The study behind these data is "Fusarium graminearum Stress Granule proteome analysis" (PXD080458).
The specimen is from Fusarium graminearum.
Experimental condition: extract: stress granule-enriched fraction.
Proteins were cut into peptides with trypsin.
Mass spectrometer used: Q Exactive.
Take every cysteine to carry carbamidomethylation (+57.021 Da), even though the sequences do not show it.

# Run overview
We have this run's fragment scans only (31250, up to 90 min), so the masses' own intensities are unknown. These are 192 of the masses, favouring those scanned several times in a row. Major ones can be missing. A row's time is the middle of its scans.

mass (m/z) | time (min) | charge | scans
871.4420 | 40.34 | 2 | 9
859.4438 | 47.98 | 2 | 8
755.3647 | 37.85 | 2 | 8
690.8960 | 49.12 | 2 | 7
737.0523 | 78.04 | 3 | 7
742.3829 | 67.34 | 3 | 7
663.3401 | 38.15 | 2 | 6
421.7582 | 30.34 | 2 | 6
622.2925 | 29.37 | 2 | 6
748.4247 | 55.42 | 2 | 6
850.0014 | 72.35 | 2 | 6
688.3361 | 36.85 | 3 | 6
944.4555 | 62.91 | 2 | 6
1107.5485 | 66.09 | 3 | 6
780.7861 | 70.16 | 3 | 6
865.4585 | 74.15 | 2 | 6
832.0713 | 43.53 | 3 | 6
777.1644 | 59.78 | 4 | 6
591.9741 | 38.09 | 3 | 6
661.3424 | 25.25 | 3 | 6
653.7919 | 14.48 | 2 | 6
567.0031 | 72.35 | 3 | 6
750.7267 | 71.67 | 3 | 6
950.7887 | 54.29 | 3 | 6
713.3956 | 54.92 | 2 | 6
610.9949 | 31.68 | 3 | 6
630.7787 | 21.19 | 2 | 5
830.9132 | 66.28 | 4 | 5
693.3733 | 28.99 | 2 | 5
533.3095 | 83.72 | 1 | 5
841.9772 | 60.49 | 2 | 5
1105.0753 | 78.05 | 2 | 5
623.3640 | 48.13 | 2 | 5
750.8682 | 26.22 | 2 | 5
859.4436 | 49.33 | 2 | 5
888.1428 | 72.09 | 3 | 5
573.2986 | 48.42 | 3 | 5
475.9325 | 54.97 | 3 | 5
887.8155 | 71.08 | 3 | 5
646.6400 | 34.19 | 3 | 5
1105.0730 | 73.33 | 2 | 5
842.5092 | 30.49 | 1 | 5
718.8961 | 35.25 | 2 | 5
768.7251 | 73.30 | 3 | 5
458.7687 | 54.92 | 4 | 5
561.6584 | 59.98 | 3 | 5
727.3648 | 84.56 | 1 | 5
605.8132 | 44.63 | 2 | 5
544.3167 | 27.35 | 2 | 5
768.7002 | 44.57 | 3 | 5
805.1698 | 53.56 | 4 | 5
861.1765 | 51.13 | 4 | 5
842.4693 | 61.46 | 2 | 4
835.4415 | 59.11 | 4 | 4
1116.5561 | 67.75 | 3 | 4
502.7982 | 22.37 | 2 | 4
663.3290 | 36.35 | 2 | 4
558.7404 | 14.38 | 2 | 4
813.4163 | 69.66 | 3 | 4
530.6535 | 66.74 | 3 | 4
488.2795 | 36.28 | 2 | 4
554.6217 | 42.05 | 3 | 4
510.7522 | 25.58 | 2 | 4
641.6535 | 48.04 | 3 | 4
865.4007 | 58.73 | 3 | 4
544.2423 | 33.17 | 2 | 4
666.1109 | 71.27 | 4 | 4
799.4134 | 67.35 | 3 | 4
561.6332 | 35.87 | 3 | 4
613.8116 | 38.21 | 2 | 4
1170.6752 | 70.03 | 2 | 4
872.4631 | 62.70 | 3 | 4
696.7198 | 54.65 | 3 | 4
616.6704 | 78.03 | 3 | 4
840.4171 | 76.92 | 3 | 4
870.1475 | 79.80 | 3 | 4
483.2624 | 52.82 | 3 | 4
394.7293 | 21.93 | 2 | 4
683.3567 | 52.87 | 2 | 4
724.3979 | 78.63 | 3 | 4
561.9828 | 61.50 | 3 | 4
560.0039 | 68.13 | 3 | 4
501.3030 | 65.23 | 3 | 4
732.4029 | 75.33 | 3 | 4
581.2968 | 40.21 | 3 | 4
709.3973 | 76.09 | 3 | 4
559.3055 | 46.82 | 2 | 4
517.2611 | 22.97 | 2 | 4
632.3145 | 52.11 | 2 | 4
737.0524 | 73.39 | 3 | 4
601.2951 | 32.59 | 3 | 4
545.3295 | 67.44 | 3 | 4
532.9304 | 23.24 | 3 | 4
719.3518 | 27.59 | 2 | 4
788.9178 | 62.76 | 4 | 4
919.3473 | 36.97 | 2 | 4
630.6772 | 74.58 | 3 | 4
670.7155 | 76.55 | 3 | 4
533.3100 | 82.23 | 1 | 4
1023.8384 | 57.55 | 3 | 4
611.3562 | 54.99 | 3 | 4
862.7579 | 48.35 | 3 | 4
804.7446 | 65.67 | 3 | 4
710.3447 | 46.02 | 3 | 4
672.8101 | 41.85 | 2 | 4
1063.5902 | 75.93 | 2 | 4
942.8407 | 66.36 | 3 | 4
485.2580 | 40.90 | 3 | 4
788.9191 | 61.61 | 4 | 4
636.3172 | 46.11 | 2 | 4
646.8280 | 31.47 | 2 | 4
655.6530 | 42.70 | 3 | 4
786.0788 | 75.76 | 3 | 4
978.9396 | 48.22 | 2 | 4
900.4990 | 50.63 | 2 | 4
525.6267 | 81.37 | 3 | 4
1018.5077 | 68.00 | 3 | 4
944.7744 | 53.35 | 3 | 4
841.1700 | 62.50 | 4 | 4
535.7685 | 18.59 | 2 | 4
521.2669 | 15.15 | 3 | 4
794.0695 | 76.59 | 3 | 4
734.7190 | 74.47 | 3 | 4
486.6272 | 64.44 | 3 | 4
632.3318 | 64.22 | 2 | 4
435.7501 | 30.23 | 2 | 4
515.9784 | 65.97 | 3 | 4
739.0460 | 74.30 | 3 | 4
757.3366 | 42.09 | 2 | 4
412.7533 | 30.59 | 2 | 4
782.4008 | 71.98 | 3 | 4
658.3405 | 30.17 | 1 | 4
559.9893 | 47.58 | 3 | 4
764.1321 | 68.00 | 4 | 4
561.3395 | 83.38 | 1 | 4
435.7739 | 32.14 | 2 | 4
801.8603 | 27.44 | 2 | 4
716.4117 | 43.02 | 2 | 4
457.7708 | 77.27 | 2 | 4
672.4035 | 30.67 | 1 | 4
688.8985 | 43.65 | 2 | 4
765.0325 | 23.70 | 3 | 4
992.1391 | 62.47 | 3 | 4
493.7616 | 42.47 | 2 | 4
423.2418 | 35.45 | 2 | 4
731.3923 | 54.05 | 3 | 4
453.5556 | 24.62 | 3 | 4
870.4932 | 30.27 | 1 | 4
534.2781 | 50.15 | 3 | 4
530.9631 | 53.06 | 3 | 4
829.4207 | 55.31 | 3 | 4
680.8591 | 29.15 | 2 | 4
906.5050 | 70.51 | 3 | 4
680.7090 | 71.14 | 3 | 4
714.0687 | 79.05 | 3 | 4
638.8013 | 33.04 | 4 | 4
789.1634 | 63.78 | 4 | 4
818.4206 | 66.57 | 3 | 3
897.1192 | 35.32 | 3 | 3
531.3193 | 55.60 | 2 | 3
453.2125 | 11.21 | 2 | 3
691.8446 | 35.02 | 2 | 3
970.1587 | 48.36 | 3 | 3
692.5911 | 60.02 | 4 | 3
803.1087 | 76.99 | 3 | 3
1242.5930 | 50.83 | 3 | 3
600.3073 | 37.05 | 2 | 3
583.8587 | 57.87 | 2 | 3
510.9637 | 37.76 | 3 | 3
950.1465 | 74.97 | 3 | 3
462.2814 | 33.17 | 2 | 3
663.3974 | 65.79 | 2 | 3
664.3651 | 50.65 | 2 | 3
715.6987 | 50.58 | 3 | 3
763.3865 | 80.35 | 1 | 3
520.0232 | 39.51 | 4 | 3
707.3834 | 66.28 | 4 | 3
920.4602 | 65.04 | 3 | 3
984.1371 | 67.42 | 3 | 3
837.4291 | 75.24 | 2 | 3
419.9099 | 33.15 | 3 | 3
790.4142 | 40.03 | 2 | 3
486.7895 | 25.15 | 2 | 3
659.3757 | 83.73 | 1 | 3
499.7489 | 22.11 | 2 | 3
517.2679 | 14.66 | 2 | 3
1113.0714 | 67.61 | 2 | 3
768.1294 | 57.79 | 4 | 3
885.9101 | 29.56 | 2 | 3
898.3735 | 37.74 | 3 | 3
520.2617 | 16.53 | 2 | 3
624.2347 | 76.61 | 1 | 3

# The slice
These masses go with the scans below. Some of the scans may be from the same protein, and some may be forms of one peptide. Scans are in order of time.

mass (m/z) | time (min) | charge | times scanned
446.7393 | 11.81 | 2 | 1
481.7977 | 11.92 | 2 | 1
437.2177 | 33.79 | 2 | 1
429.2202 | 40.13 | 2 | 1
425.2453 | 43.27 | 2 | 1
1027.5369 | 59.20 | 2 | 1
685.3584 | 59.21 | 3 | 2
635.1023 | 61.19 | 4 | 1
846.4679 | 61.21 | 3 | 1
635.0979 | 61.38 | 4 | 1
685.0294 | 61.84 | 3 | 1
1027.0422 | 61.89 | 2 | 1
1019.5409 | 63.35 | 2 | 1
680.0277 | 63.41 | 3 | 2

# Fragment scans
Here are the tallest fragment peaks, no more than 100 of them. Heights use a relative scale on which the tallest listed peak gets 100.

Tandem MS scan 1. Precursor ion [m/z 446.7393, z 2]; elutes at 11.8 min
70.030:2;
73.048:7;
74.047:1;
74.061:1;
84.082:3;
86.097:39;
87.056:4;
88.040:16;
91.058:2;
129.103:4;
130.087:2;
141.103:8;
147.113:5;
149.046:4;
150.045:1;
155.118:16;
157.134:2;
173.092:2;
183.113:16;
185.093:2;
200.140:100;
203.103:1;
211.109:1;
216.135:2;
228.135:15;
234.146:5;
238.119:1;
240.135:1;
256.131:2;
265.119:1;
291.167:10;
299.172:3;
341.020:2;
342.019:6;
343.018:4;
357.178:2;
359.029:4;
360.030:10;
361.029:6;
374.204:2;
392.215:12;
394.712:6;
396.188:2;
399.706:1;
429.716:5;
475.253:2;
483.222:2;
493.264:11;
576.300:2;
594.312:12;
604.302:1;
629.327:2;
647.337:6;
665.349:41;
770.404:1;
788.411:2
Leading candidate: NIATTTGSK
P(correct): 0.99
Peaks accounted for: imm T 74.061, imm K-NH3 84.082, imm L/I 86.097, a1 87.056, y1-H2O 129.103, y1-NH3 130.087, y1 147.113, int AT 173.092, int TT-H2O 185.093, a2 200.140, int TT 203.103, b2-NH3 211.109, y2-H2O 216.135, b2 228.135, y2 234.146, y3 291.167, b3 299.172, y4-H2O 374.204, y4 392.215, y5-H2O 475.253, y5 493.264, y6-H2O 576.300, y6 594.312, y7-H2O 647.337, y7 665.349

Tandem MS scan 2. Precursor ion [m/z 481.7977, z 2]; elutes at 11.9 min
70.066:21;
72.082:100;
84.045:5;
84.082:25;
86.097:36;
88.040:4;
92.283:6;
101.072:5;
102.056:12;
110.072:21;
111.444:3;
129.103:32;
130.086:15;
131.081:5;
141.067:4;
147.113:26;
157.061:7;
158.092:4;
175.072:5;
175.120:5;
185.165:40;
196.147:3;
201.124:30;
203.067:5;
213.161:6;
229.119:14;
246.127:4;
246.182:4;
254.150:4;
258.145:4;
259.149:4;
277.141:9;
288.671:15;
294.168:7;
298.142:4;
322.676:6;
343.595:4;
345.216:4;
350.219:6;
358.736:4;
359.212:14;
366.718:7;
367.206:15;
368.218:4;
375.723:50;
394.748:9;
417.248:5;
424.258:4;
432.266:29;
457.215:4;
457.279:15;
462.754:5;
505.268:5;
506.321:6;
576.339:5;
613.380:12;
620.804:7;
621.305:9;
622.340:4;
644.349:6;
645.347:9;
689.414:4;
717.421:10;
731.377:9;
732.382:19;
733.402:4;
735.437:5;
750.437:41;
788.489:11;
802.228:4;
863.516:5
Leading candidate: VLHRPNVK
P(correct): 0.99
Peaks accounted for: imm P 70.066, imm V 72.082, imm K-NH3 84.082, imm L/I 86.097, imm H 110.072, y1-H2O 129.103, y1-NH3 130.086, y1 147.113, a2 185.165, b2 213.161, y2 246.182, int HR 294.168, b3 350.219, b6(2+) 359.212, y6-NH3(2+) 367.206, y6(2+) 375.723, y7(2+) 432.266, y4 457.279, int HRPN 505.268, b4 506.321, y5 613.380, b6 717.421, y6 750.437, y7 863.516

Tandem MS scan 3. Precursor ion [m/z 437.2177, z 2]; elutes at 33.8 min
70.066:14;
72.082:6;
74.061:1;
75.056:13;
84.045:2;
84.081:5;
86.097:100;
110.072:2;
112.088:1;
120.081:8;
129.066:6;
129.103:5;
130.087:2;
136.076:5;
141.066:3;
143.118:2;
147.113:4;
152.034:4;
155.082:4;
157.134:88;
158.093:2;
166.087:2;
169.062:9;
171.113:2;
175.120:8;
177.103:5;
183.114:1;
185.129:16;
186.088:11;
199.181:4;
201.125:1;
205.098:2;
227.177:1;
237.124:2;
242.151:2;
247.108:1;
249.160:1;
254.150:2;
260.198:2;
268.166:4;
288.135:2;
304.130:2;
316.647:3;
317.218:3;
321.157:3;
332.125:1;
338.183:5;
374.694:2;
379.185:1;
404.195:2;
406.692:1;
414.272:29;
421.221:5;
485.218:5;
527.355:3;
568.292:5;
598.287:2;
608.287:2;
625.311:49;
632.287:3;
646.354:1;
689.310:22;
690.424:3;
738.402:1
Leading candidate: ALGFM[Oxidation]YR
P(correct): 0.99
Peaks accounted for: imm L/I 86.097, imm R-NH3 112.088, imm F 120.081, imm Y 136.076, int LG-CO 143.118, a2 157.134, y1-NH3 158.093, int LG 171.113, y1 175.120, int GF-CO 177.103, b2 185.129, int GF 205.098, b3 242.151, y4(2+) 316.647, y2-NH3 321.157, y2 338.183, y3-CH4SO 421.221, y3 485.218, y4-CH4SO 568.292, y5-CH4SO 625.311, y4 632.287, y5 689.310

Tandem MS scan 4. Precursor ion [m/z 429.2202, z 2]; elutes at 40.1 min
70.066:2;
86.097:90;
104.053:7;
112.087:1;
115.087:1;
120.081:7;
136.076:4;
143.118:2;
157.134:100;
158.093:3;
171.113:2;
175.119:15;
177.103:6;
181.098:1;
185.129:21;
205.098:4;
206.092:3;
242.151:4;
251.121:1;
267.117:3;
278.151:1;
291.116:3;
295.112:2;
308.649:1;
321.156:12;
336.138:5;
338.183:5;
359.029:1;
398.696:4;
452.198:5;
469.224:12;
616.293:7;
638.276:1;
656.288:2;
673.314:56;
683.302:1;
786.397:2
Relative to scan 3, the neutral mass is about 16.00 Da lighter. Recurring here: that scan's b2, b3, y1 and y2. Shifted by that mass, divided by the ion's charge: scan 3's y3 to 469.224, y4 to 616.293, y4(2+) to 308.649, y5 to 673.314.
Leading candidate: ALGFMYR
P(correct): 0.99
Peaks accounted for: imm L/I 86.097, imm M 104.053, imm R-NH3 112.087, imm F 120.081, imm Y 136.076, int LG-CO 143.118, a2 157.134, y1-NH3 158.093, int LG 171.113, y1 175.119, int GF-CO 177.103, b2 185.129, int GF 205.098, b3 242.151, int MY-CO 267.117, int MY 295.112, y4(2+) 308.649, y2-NH3 321.156, int GFM 336.138, y2 338.183, y3-NH3 452.198, y3 469.224, y4 616.293, y5-NH3 656.288, y5 673.314, y6 786.397

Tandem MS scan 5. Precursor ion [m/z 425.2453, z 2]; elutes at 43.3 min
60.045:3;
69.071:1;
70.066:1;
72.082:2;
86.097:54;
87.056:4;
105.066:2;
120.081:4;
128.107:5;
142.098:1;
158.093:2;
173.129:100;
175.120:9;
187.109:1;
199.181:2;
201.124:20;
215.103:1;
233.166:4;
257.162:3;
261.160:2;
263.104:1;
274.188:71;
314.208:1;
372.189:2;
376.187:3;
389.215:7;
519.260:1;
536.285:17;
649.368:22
Leading candidate: SIIFDVR
P(correct): 0.99
Peaks accounted for: a1 60.045, imm V 72.082, imm L/I 86.097, imm F 120.081, y1-NH3 158.093, a2 173.129, y1 175.120, int DV-CO 187.109, b2 201.124, int DV 215.103, int IF-CO 233.166, y2-NH3 257.162, int IF 261.160, int FD 263.104, y2 274.188, b3 314.208, y3-NH3 372.189, int IFD 376.187, y3 389.215, y4-NH3 519.260, y4 536.285, y5 649.368

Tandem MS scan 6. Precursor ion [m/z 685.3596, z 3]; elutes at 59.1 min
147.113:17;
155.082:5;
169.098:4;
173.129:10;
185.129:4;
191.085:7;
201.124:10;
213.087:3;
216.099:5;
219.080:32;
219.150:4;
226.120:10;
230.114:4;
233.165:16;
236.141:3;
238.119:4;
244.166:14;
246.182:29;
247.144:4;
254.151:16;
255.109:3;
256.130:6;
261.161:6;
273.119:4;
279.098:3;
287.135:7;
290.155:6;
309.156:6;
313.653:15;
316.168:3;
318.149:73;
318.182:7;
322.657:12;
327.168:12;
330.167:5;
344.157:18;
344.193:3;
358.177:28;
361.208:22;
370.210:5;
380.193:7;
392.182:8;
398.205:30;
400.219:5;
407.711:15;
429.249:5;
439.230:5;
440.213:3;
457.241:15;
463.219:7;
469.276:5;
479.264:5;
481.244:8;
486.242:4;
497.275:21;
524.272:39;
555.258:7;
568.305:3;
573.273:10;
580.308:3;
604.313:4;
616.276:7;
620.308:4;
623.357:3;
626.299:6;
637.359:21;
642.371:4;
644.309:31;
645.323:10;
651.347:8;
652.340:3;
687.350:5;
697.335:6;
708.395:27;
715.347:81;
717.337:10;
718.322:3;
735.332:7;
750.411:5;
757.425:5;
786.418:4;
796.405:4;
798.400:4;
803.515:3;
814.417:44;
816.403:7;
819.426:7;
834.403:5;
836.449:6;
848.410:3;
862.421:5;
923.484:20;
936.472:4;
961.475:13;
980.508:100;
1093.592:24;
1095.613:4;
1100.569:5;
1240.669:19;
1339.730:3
Leading candidate: M[Oxidation]AVPASAAVFLGSQALYDVK
P(correct): 0.99
Peaks accounted for: y1 147.113, b2-CH4SO 155.082, int PA 169.098, int AL 185.129, a2 191.085, int SQ 216.099, b2 219.080, int VF-CO 219.150, int ASA 230.114, int FL-CO 233.165, int PAS-H2O 238.119, y2 246.182, int VF 247.144, b3-CH4SO 254.151, int GSQ-H2O 255.109, int PAS 256.130, int FL 261.161, int GSQ 273.119, int YD 279.098, int SQA 287.135, a3 290.155, b3 318.149, int AVF 318.182, int PASA 327.168, int GSQA 344.157, y3 361.208, int LYD 392.182, int PASAA 398.205, int SQAL 400.219, int ALYD 463.219, b5 486.242, int PASAAV 497.275, y4 524.272, b6-H2O 555.258, b6 573.273, b7-CH4SO 580.308, b7-H2O 626.299, y5 637.359, b7 644.309, b8-CH4SO 651.347, a8 687.350, b8-H2O 697.335, y6 708.395, b8 715.347, a9 786.418, b9-H2O 796.405, b9 814.417, y7-NH3 819.426, y7 836.449, y8 923.484, b10 961.475, y9 980.508, y10 1093.592, y11 1240.669, y12 1339.730

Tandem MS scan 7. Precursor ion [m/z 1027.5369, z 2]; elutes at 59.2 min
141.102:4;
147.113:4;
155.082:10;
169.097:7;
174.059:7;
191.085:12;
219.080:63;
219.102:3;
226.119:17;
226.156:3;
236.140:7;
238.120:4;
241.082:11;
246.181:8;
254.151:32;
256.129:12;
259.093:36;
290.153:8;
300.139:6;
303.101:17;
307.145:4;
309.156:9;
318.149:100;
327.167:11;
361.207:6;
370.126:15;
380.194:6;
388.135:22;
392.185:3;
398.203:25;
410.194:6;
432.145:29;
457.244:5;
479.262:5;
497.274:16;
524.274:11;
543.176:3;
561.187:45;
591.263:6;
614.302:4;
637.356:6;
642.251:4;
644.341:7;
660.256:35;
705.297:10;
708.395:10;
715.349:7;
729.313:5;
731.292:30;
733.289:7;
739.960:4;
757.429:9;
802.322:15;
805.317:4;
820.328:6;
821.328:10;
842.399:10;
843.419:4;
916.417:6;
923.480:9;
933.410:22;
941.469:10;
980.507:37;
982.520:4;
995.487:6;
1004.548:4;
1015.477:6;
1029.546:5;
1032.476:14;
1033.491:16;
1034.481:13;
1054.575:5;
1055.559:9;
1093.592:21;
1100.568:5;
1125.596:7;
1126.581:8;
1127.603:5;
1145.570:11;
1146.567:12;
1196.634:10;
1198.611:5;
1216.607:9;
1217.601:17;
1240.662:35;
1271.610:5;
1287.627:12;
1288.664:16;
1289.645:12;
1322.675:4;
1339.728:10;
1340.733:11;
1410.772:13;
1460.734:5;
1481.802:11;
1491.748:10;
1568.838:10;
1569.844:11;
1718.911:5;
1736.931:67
The same neutral mass as scan 6, in a different charge state and at about the same time. The peaks in common include that scan's y4, y5, y6, y8, y9, y10, y11 and y12.
Leading candidate: M[Oxidation]AVPASAAVFLGSQALYDVK
P(correct): 0.99
Peaks accounted for: y1 147.113, b2-CH4SO 155.082, a2 191.085, b2 219.080, int PAS-H2O 238.120, y2 246.181, b3-CH4SO 254.151, int PAS 256.129, a3 290.153, b3-H2O 300.139, b3 318.149, int PASA 327.167, y3 361.207, int LYD 392.185, int PASAA 398.203, int PASAAV 497.274, y4 524.274, y5 637.356, y6 708.395, b8 715.349, y8 923.480, y9 980.507, y10 1093.592, y11 1240.662, y12 1339.728, y12 iso1 1340.733, y13 1410.772, y14 1481.802, y15 1568.838, y15 iso1 1569.844, y17-H2O 1718.911, y17 1736.931

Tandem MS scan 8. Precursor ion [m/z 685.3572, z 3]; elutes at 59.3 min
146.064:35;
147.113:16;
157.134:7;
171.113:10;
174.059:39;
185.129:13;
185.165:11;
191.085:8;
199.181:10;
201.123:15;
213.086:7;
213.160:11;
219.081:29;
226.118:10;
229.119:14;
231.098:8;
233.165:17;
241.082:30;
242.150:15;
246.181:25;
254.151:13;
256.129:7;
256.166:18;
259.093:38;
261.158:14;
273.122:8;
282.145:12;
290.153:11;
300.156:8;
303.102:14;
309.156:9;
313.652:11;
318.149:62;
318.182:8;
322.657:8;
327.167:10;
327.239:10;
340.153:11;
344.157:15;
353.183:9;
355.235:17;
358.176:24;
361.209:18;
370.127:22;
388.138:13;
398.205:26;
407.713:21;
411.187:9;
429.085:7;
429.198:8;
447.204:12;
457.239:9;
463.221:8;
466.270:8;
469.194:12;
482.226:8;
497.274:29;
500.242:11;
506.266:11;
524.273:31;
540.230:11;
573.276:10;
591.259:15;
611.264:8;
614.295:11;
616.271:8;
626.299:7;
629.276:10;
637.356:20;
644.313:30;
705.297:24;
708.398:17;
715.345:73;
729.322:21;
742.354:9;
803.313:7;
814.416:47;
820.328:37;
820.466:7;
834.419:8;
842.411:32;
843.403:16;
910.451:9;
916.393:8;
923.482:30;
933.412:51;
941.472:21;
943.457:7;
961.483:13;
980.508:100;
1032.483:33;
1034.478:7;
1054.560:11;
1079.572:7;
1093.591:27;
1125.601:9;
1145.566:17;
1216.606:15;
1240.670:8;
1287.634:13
Same precursor as scan 6 and at about the same time. Shared peaks include that scan's y3, y4, y5, y6, y8, y9, y10 and y11.
Leading candidate: M[Oxidation]AVPASAAVFLGSQALYDVK
P(correct): 0.99
Peaks accounted for: y1 147.113, a2 191.085, b2 219.081, int AAV 242.150, y2 246.181, b3-CH4SO 254.151, int PAS 256.129, int GSQ 273.122, a3 290.153, b3 318.149, int AVF 318.182, int PASA 327.167, int GSQA 344.157, y3 361.209, int PASAA 398.205, int ALYD 463.221, int PASAAV 497.274, y4-H2O 506.266, y4 524.273, b6 573.276, b7-H2O 626.299, y5 637.356, b7 644.313, y6 708.398, b8 715.345, b9 814.416, y8 923.482, b10 961.483, y9 980.508, y10 1093.591, y11 1240.670

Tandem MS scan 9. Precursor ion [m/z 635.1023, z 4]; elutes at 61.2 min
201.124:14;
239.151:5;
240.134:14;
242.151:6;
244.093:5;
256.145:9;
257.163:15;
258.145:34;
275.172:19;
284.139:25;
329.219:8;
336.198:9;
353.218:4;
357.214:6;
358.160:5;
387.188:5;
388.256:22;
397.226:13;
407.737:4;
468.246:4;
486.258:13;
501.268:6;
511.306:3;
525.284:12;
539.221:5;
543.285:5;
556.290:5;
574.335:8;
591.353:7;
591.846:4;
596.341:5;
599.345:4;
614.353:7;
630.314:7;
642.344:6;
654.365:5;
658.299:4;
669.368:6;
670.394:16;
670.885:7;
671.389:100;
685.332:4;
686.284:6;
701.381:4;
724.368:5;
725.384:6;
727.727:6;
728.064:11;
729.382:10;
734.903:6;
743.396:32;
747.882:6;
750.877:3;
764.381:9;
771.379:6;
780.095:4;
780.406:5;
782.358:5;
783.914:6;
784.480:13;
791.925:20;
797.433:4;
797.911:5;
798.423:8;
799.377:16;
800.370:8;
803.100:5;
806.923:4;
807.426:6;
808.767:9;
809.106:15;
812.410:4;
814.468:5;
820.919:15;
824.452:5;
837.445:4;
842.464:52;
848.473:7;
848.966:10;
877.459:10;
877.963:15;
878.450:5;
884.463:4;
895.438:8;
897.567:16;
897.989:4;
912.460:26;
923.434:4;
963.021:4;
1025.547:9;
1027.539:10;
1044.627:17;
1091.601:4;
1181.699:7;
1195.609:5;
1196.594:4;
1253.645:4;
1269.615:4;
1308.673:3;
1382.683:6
Leading candidate: LSGVKEEVINEGTHFLIPWLQK
P(correct): 0.99
Peaks accounted for: b2 201.124, b3-H2O 240.134, int LQ 242.151, int NE 244.093, int PW-CO 256.145, y2-H2O 257.163, b3 258.145, y2 275.172, int PW 284.139, a4 329.219, y5(2+) 336.198, b4 357.214, int EEV 358.160, int KEE 387.188, y3 388.256, int IPW 397.226, int VKEE 486.258, int HFLI 511.306, int PWLQ 525.284, y4 574.335, y9(2+) 591.353, b6-H2O 596.341, b6 614.353, y5-NH3 654.365, y5 671.389, b7-H2O 725.384, y18(3+) 727.727, y18(3+) iso1 728.064, y12(2+) 734.903, b7 743.396, y6 784.480, y13(2+) 791.925, y21(3+) 808.767, y21(3+) iso1 809.106, b15-NH3(2+) 812.410, a8 814.468, b15(2+) 820.919, b8-H2O 824.452, b8 842.464, y14(2+) 848.473, b16(2+) 877.459, b16(2+) iso1 877.963, y8 1044.627

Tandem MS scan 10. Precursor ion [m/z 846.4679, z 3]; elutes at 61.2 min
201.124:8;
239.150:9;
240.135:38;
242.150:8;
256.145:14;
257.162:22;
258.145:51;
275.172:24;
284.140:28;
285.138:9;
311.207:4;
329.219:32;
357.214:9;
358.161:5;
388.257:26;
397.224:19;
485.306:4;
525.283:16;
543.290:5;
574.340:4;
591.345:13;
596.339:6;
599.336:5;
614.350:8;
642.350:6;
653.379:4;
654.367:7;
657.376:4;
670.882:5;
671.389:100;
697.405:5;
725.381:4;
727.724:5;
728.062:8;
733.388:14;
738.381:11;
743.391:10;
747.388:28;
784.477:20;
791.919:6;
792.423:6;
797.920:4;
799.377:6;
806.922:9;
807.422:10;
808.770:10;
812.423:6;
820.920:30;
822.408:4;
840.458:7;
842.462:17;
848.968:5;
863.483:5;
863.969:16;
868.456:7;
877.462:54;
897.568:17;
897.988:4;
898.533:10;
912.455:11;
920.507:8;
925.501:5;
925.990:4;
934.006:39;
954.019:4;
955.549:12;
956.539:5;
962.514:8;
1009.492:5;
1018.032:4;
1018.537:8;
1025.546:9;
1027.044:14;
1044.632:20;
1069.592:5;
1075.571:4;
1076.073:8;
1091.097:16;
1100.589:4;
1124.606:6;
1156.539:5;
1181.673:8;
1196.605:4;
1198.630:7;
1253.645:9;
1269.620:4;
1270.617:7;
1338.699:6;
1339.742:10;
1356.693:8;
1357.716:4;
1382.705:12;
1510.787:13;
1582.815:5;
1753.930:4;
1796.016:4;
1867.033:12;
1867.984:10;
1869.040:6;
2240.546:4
Same neutral mass as scan 9, in a different charge state and at about the same time. Recurring here: scan 9's y3, y4, y5, y6, y8, y9(2+), y13(2+) and y21(3+).
Leading candidate: LSGVKEEVINEGTHFLIPWLQK
P(correct): 0.90
Peaks accounted for: b2 201.124, b3-H2O 240.135, int LQ 242.150, int PW-CO 256.145, y2-H2O 257.162, b3 258.145, y2 275.172, int PW 284.140, a4 329.219, b4 357.214, int EEV 358.161, y3 388.257, int IPW 397.224, b5 485.306, int PWLQ 525.283, y4 574.340, y9(2+) 591.345, b6-H2O 596.339, b6 614.350, y5-NH3 654.367, y5 671.389, b7-H2O 725.381, b14-H2O(2+) 738.381, b7 743.391, b14(2+) 747.388, y6 784.477, y13(2+) 791.919, y13(2+) iso1 792.423, y21(3+) 808.770, b15(2+) 820.920, parent-H2O(3+) 840.458, b8 842.462, b16-H2O(2+) 868.456, b16(2+) 877.462, y7 897.568, y15(2+) 897.988, b17-NH3(2+) 925.501, b17(2+) 934.006, y16-NH3(2+) 954.019, b9 955.549, y16(2+) 962.514, y17-H2O(2+) 1018.032, y17-NH3(2+) 1018.537, y17(2+) 1027.044, y8 1044.632, b10 1069.592, b19(2+) 1075.571, b19(2+) iso1 1076.073, y18(2+) 1091.097, y9 1181.673, b11 1198.630, b13-H2O 1338.699, y11 1339.742, b13 1356.693, y13 1582.815, b16 1753.930, b17 1867.033

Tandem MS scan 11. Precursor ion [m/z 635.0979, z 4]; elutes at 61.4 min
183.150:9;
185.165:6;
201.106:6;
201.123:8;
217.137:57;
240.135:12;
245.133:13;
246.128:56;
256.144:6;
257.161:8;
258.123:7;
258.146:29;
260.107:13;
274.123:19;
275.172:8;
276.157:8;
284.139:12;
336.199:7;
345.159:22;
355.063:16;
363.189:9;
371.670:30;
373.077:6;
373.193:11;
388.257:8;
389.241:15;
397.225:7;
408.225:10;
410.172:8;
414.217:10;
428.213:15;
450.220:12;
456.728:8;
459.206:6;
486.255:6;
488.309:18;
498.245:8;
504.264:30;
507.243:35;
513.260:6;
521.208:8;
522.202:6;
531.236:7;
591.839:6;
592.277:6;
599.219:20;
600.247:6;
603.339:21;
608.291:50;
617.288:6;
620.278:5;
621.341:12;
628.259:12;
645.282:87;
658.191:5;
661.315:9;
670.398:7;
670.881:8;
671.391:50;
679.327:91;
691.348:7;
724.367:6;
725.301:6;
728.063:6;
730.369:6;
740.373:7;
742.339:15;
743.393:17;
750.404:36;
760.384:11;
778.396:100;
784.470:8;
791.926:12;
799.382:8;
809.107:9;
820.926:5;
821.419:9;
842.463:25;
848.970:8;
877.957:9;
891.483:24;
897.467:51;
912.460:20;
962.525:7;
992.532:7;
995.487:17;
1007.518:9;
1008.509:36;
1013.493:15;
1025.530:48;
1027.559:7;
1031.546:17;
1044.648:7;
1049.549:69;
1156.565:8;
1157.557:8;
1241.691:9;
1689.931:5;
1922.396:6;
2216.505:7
The same precursor as scan 9 and at about the same time. Shared peaks include that scan's b8, b15(2+), y2, y3, y5, y5(2+), y6 and y13(2+).
Leading candidate: LSGVKEEVINEGTHFLIPWLQK
P(correct): 0.90
Peaks accounted for: b2 201.123, b3-H2O 240.135, y2-H2O 257.161, b3 258.146, y2 275.172, y5(2+) 336.199, y3 388.257, y5 671.391, b7 743.393, y6 784.470, y13(2+) 791.926, b15(2+) 820.926, b8 842.463, y16(2+) 962.525

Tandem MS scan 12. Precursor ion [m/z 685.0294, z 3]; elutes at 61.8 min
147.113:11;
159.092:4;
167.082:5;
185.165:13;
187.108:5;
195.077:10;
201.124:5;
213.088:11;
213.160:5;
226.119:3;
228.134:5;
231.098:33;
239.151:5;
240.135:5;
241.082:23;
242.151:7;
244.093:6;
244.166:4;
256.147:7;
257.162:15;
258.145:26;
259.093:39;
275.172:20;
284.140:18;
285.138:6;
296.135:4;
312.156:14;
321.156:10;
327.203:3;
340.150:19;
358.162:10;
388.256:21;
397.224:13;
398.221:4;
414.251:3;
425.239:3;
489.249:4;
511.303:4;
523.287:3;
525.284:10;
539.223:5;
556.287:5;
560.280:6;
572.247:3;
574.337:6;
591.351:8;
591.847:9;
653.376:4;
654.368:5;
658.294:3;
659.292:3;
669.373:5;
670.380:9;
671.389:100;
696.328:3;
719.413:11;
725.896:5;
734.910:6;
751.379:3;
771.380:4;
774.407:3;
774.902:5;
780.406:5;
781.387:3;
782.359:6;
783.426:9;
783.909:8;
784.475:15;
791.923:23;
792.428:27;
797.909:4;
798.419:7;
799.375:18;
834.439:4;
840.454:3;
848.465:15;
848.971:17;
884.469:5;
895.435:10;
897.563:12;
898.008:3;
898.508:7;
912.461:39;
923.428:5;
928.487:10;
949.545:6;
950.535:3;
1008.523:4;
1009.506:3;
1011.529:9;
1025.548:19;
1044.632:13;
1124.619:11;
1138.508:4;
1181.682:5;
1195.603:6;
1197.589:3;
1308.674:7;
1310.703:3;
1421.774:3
Relative to scan 11, the neutral mass is about 484.30 Da lighter. Recurring here: scan 11's y2, y3, y5, y6 and y13(2+). Moved by the same mass: scan 11's b7 to 259.093 (b2 here), b8 to 358.162 (b3 here).
Leading candidate: EEVINEGTHFLIPWLQK
P(correct): 0.99
Peaks accounted for: y1 147.113, imm W 159.092, int VI-CO 185.165, int VI 213.160, int IN 228.134, a2 231.098, b2-H2O 241.082, int LQ 242.151, int NE 244.093, int PW-CO 256.147, y2-H2O 257.162, y2-NH3 258.145, b2 259.093, y2 275.172, int PW 284.140, int HF 285.138, int GTH 296.135, int VIN 327.203, b3-H2O 340.150, b3 358.162, y3 388.256, int IPW 397.224, int HFL 398.221, int HFLI 511.303, int PWLQ 525.284, y4 574.337, y9(2+) 591.351, y5-NH3 654.368, y11(2+) 670.380, y5 671.389, b6-H2O 696.328, y12-H2O(2+) 725.896, y12(2+) 734.910, y6 784.475, y13(2+) 791.923, y13(2+) iso1 792.428, y14(2+) 848.465, y14(2+) iso1 848.971, y7 897.563, y15(2+) 898.008, y15(2+) iso1 898.508, y8 1044.632, b10-H2O 1138.508, y9 1181.682

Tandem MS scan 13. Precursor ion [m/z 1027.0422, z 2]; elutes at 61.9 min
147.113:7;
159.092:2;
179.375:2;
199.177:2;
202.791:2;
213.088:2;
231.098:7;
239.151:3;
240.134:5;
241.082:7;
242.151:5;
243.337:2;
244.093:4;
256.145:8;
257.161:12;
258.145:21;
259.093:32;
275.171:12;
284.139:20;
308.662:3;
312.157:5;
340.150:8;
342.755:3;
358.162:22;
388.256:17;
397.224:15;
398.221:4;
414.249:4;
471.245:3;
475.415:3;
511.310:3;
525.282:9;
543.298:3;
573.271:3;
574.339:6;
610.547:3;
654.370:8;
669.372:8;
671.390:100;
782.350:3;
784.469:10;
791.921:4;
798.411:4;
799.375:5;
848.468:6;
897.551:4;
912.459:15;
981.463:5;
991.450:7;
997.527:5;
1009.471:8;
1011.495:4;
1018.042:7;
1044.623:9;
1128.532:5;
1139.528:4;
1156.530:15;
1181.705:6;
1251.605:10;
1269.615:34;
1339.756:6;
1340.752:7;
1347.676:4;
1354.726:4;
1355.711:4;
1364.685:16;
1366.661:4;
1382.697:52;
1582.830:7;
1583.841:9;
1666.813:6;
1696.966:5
Same neutral mass as scan 12, in a different charge state and at about the same time. Shared peaks include that scan's y3, y4, y5, y6, y7, y8, y13(2+) and y14(2+).
Leading candidate: EEVINEGTHFLIPWLQK
P(correct): 0.99
Peaks accounted for: y1 147.113, imm W 159.092, a2 231.098, b2-H2O 241.082, int LQ 242.151, int NE 244.093, int PW-CO 256.145, y2-H2O 257.161, y2-NH3 258.145, b2 259.093, y2 275.171, int PW 284.139, b3-H2O 340.150, b3 358.162, y3 388.256, int IPW 397.224, int HFL 398.221, b4 471.245, int PWLQ 525.282, y4 574.339, y5-NH3 654.370, y5 671.390, y6 784.469, y13(2+) 791.921, y14(2+) 848.468, y7 897.551, a9 981.463, b9-H2O 991.450, b9 1009.471, parent-H2O(2+) 1018.042, y8 1044.623, a10 1128.532, b10 1156.530, b11-H2O 1251.605, b11 1269.615, y11 1339.756, y11 iso1 1340.752, b12-H2O 1364.685, b12 1382.697, y13 1582.830, y13 iso1 1583.841

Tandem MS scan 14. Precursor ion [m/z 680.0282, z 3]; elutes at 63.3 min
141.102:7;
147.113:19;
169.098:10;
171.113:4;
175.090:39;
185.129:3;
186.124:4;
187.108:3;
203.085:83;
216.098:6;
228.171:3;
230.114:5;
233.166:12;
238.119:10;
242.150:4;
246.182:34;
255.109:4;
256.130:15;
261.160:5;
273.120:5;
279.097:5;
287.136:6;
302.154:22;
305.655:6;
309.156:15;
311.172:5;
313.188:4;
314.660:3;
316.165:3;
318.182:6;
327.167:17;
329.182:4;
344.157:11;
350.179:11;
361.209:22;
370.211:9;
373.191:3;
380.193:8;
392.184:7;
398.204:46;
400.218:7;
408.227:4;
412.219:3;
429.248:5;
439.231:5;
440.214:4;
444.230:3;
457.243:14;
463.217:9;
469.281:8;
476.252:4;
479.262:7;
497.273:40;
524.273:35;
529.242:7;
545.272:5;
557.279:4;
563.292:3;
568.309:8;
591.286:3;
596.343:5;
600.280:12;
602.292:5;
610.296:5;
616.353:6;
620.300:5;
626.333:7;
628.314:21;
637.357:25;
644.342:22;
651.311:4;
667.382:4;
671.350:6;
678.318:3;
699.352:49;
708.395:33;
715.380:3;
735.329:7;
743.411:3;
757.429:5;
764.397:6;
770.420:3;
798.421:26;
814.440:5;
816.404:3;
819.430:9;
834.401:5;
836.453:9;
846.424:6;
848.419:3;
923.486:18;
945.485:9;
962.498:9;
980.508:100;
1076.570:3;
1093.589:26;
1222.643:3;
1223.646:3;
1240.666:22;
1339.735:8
Against scan 8, this peptide measures about 15.99 Da lighter. The peaks in common include scan 8's y3, y4, y5, y6, y8, y9, y10 and y11. Shifted by that mass: scan 8's b3 to 302.154, b6 to 557.279, b7 to 628.314, b8 to 699.352, b9 to 798.421.
Leading candidate: MAVPASAAVFLGSQALYDVK
P(correct): 0.99
Peaks accounted for: int PA-CO 141.102, y1 147.113, int PA 169.098, int AV 171.113, a2 175.090, int AL 185.129, b2 203.085, int SQ 216.098, y2-H2O 228.171, int ASA 230.114, int FL-CO 233.166, int PAS-H2O 238.119, int AAV 242.150, y2 246.182, int GSQ-H2O 255.109, int PAS 256.130, int FL 261.160, int GSQ 273.120, int YD 279.097, int SQA 287.136, b3 302.154, int QAL 313.188, int AVF 318.182, int PASA 327.167, int SAAV 329.182, int GSQA 344.157, y3 361.209, int LYD 392.184, int PASAA 398.204, int SQAL 400.218, int ALYD 463.217, int QALY 476.252, int PASAAV 497.273, y4 524.273, b6 557.279, b7 628.314, y5 637.357, b8 699.352, y6 708.395, a9 770.420, b9 798.421, y7-NH3 819.430, y7 836.453, y8 923.486, b10 945.485, y9-H2O 962.498, y9 980.508, y10-NH3 1076.570, y10 1093.589, y11-H2O 1222.643, y11-H2O iso1 1223.646, y11 1240.666, y12 1339.735

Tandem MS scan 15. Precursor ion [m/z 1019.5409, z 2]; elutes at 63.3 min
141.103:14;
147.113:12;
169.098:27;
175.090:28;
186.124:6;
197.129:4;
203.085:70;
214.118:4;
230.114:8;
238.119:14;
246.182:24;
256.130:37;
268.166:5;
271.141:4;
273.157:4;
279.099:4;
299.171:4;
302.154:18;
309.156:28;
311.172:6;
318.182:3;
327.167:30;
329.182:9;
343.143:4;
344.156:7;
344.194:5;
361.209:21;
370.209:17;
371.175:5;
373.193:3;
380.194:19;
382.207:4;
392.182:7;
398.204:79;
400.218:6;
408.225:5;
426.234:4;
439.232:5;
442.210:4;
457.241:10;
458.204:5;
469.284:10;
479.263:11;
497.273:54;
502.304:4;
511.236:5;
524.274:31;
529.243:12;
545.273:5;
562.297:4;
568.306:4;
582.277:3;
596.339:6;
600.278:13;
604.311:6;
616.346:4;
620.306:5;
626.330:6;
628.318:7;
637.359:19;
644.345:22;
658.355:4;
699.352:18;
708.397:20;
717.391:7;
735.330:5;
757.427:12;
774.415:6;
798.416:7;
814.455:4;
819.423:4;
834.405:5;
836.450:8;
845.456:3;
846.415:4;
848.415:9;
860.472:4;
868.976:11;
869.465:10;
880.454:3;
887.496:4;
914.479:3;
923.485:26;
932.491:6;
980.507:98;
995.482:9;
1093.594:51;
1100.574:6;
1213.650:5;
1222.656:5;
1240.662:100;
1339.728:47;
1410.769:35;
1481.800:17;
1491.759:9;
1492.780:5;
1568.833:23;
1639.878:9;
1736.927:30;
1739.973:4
Same neutral mass as scan 14, in a different charge state and at about the same time. Shared peaks include scan 14's y5, y6, y7, y8, y9, y10, y11 and y12.
Leading candidate: MAVPASAAVFLGSQALYDVK
P(correct): 0.99
Peaks accounted for: int PA-CO 141.103, y1 147.113, int PA 169.098, a2 175.090, int VP 197.129, b2 203.085, int ASA 230.114, int PAS-H2O 238.119, y2 246.182, int PAS 256.130, int AVP 268.166, int YD 279.099, b3 302.154, int AVF 318.182, int PASA 327.167, int SAAV 329.182, int GSQA 344.156, y3 361.209, int LYD 392.182, int PASAA 398.204, int SQAL 400.218, int PASAAV 497.273, y4 524.274, b7 628.318, y5 637.359, b8 699.352, y6 708.397, b9 798.416, y7-NH3 819.423, y7 836.450, y17(2+) 868.976, y8 923.485, y9 980.507, y10 1093.594, y11-H2O 1222.656, y11 1240.662, y12 1339.728, y13 1410.769, y14 1481.800, y15 1568.833, y16 1639.878, y17 1736.927

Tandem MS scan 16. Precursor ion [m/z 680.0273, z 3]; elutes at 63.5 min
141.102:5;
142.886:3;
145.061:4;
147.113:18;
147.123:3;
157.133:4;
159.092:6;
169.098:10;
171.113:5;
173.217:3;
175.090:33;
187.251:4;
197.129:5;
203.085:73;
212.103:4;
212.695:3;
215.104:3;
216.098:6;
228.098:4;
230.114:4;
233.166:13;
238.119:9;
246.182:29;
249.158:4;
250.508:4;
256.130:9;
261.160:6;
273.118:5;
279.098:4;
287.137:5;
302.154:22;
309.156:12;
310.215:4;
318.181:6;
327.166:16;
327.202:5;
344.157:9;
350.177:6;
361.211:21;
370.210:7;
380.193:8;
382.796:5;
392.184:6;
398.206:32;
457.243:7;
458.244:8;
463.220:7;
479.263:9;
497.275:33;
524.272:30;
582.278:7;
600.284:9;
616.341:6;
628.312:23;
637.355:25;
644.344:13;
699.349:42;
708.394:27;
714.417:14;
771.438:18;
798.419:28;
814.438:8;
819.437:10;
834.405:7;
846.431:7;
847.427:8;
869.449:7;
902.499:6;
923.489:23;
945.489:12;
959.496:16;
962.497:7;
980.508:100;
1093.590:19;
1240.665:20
Same precursor as scan 14 and at about the same time. The peaks in common include that scan's y3, y4, y5, y6, y8, y9, y10 and y11.
Leading candidate: MAVPASAAVFLGSQALYDVK
P(correct): 0.99
Peaks accounted for: int PA-CO 141.102, int GS 145.061, y1 147.113, int PA 169.098, int AV 171.113, a2 175.090, int VP 197.129, b2 203.085, int ASA-H2O 212.103, int DV 215.104, int SQ 216.098, int ASA 230.114, int FL-CO 233.166, int PAS-H2O 238.119, y2 246.182, int PAS 256.130, int FL 261.160, int GSQ 273.118, int YD 279.098, int SQA 287.137, b3 302.154, int AVF 318.181, int PASA 327.166, int GSQA 344.157, y3 361.211, int LYD 392.184, int PASAA 398.206, int ALYD 463.220, int PASAAV 497.275, y4 524.272, b7 628.312, y5 637.355, b8 699.349, y6 708.394, b9 798.419, y8 923.489, b10 945.489, y9-H2O 962.497, y9 980.508, y10 1093.590, y11 1240.665

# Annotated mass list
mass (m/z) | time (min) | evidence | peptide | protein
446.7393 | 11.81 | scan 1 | NIATTTGSK | Prohibitin (A0A2H3FK45)
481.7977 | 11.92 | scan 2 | VLHRPNVK | Prohibitin (A0A2H3FK45)
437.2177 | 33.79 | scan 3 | ALGFM[Oxidation]YR | Prohibitin (A0A2H3FK45)
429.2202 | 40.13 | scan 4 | ALGFMYR | Prohibitin (A0A2H3FK45)
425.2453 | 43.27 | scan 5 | SIIFDVR | Prohibitin (A0A2H3FK45)
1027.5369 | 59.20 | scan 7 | M[Oxidation]AVPASAAVFLGSQALYDVK | Prohibitin (A0A2H3FK45)
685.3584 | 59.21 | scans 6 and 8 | M[Oxidation]AVPASAAVFLGSQALYDVK | Prohibitin (A0A2H3FK45)
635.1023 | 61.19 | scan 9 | LSGVKEEVINEGTHFLIPWLQK | Prohibitin (A0A2H3FK45)
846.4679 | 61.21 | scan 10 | LSGVKEEVINEGTHFLIPWLQK | Prohibitin (A0A2H3FK45)
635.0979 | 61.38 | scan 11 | LSGVKEEVINEGTHFLIPWLQK | Prohibitin (A0A2H3FK45)
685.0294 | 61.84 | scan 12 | EEVINEGTHFLIPWLQK | Prohibitin (A0A2H3FK45)
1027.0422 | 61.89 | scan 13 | EEVINEGTHFLIPWLQK | Prohibitin (A0A2H3FK45)
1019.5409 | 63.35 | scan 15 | MAVPASAAVFLGSQALYDVK | Prohibitin (A0A2H3FK45)
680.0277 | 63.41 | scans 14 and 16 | MAVPASAAVFLGSQALYDVK | Prohibitin (A0A2H3FK45)

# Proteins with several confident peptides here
- Scans 1, 2, 3, 4, 5, 6, 7, 8, 9, 10, 11, 12, 13, 14, 15 and 16: 7 peptides of Prohibitin (FUG_LOCUS34979, A0A2H3FK45, Gibberella zeae). These scans cover residues 7-33, 44-72, 77-85 and 96-103 of its 280 residues.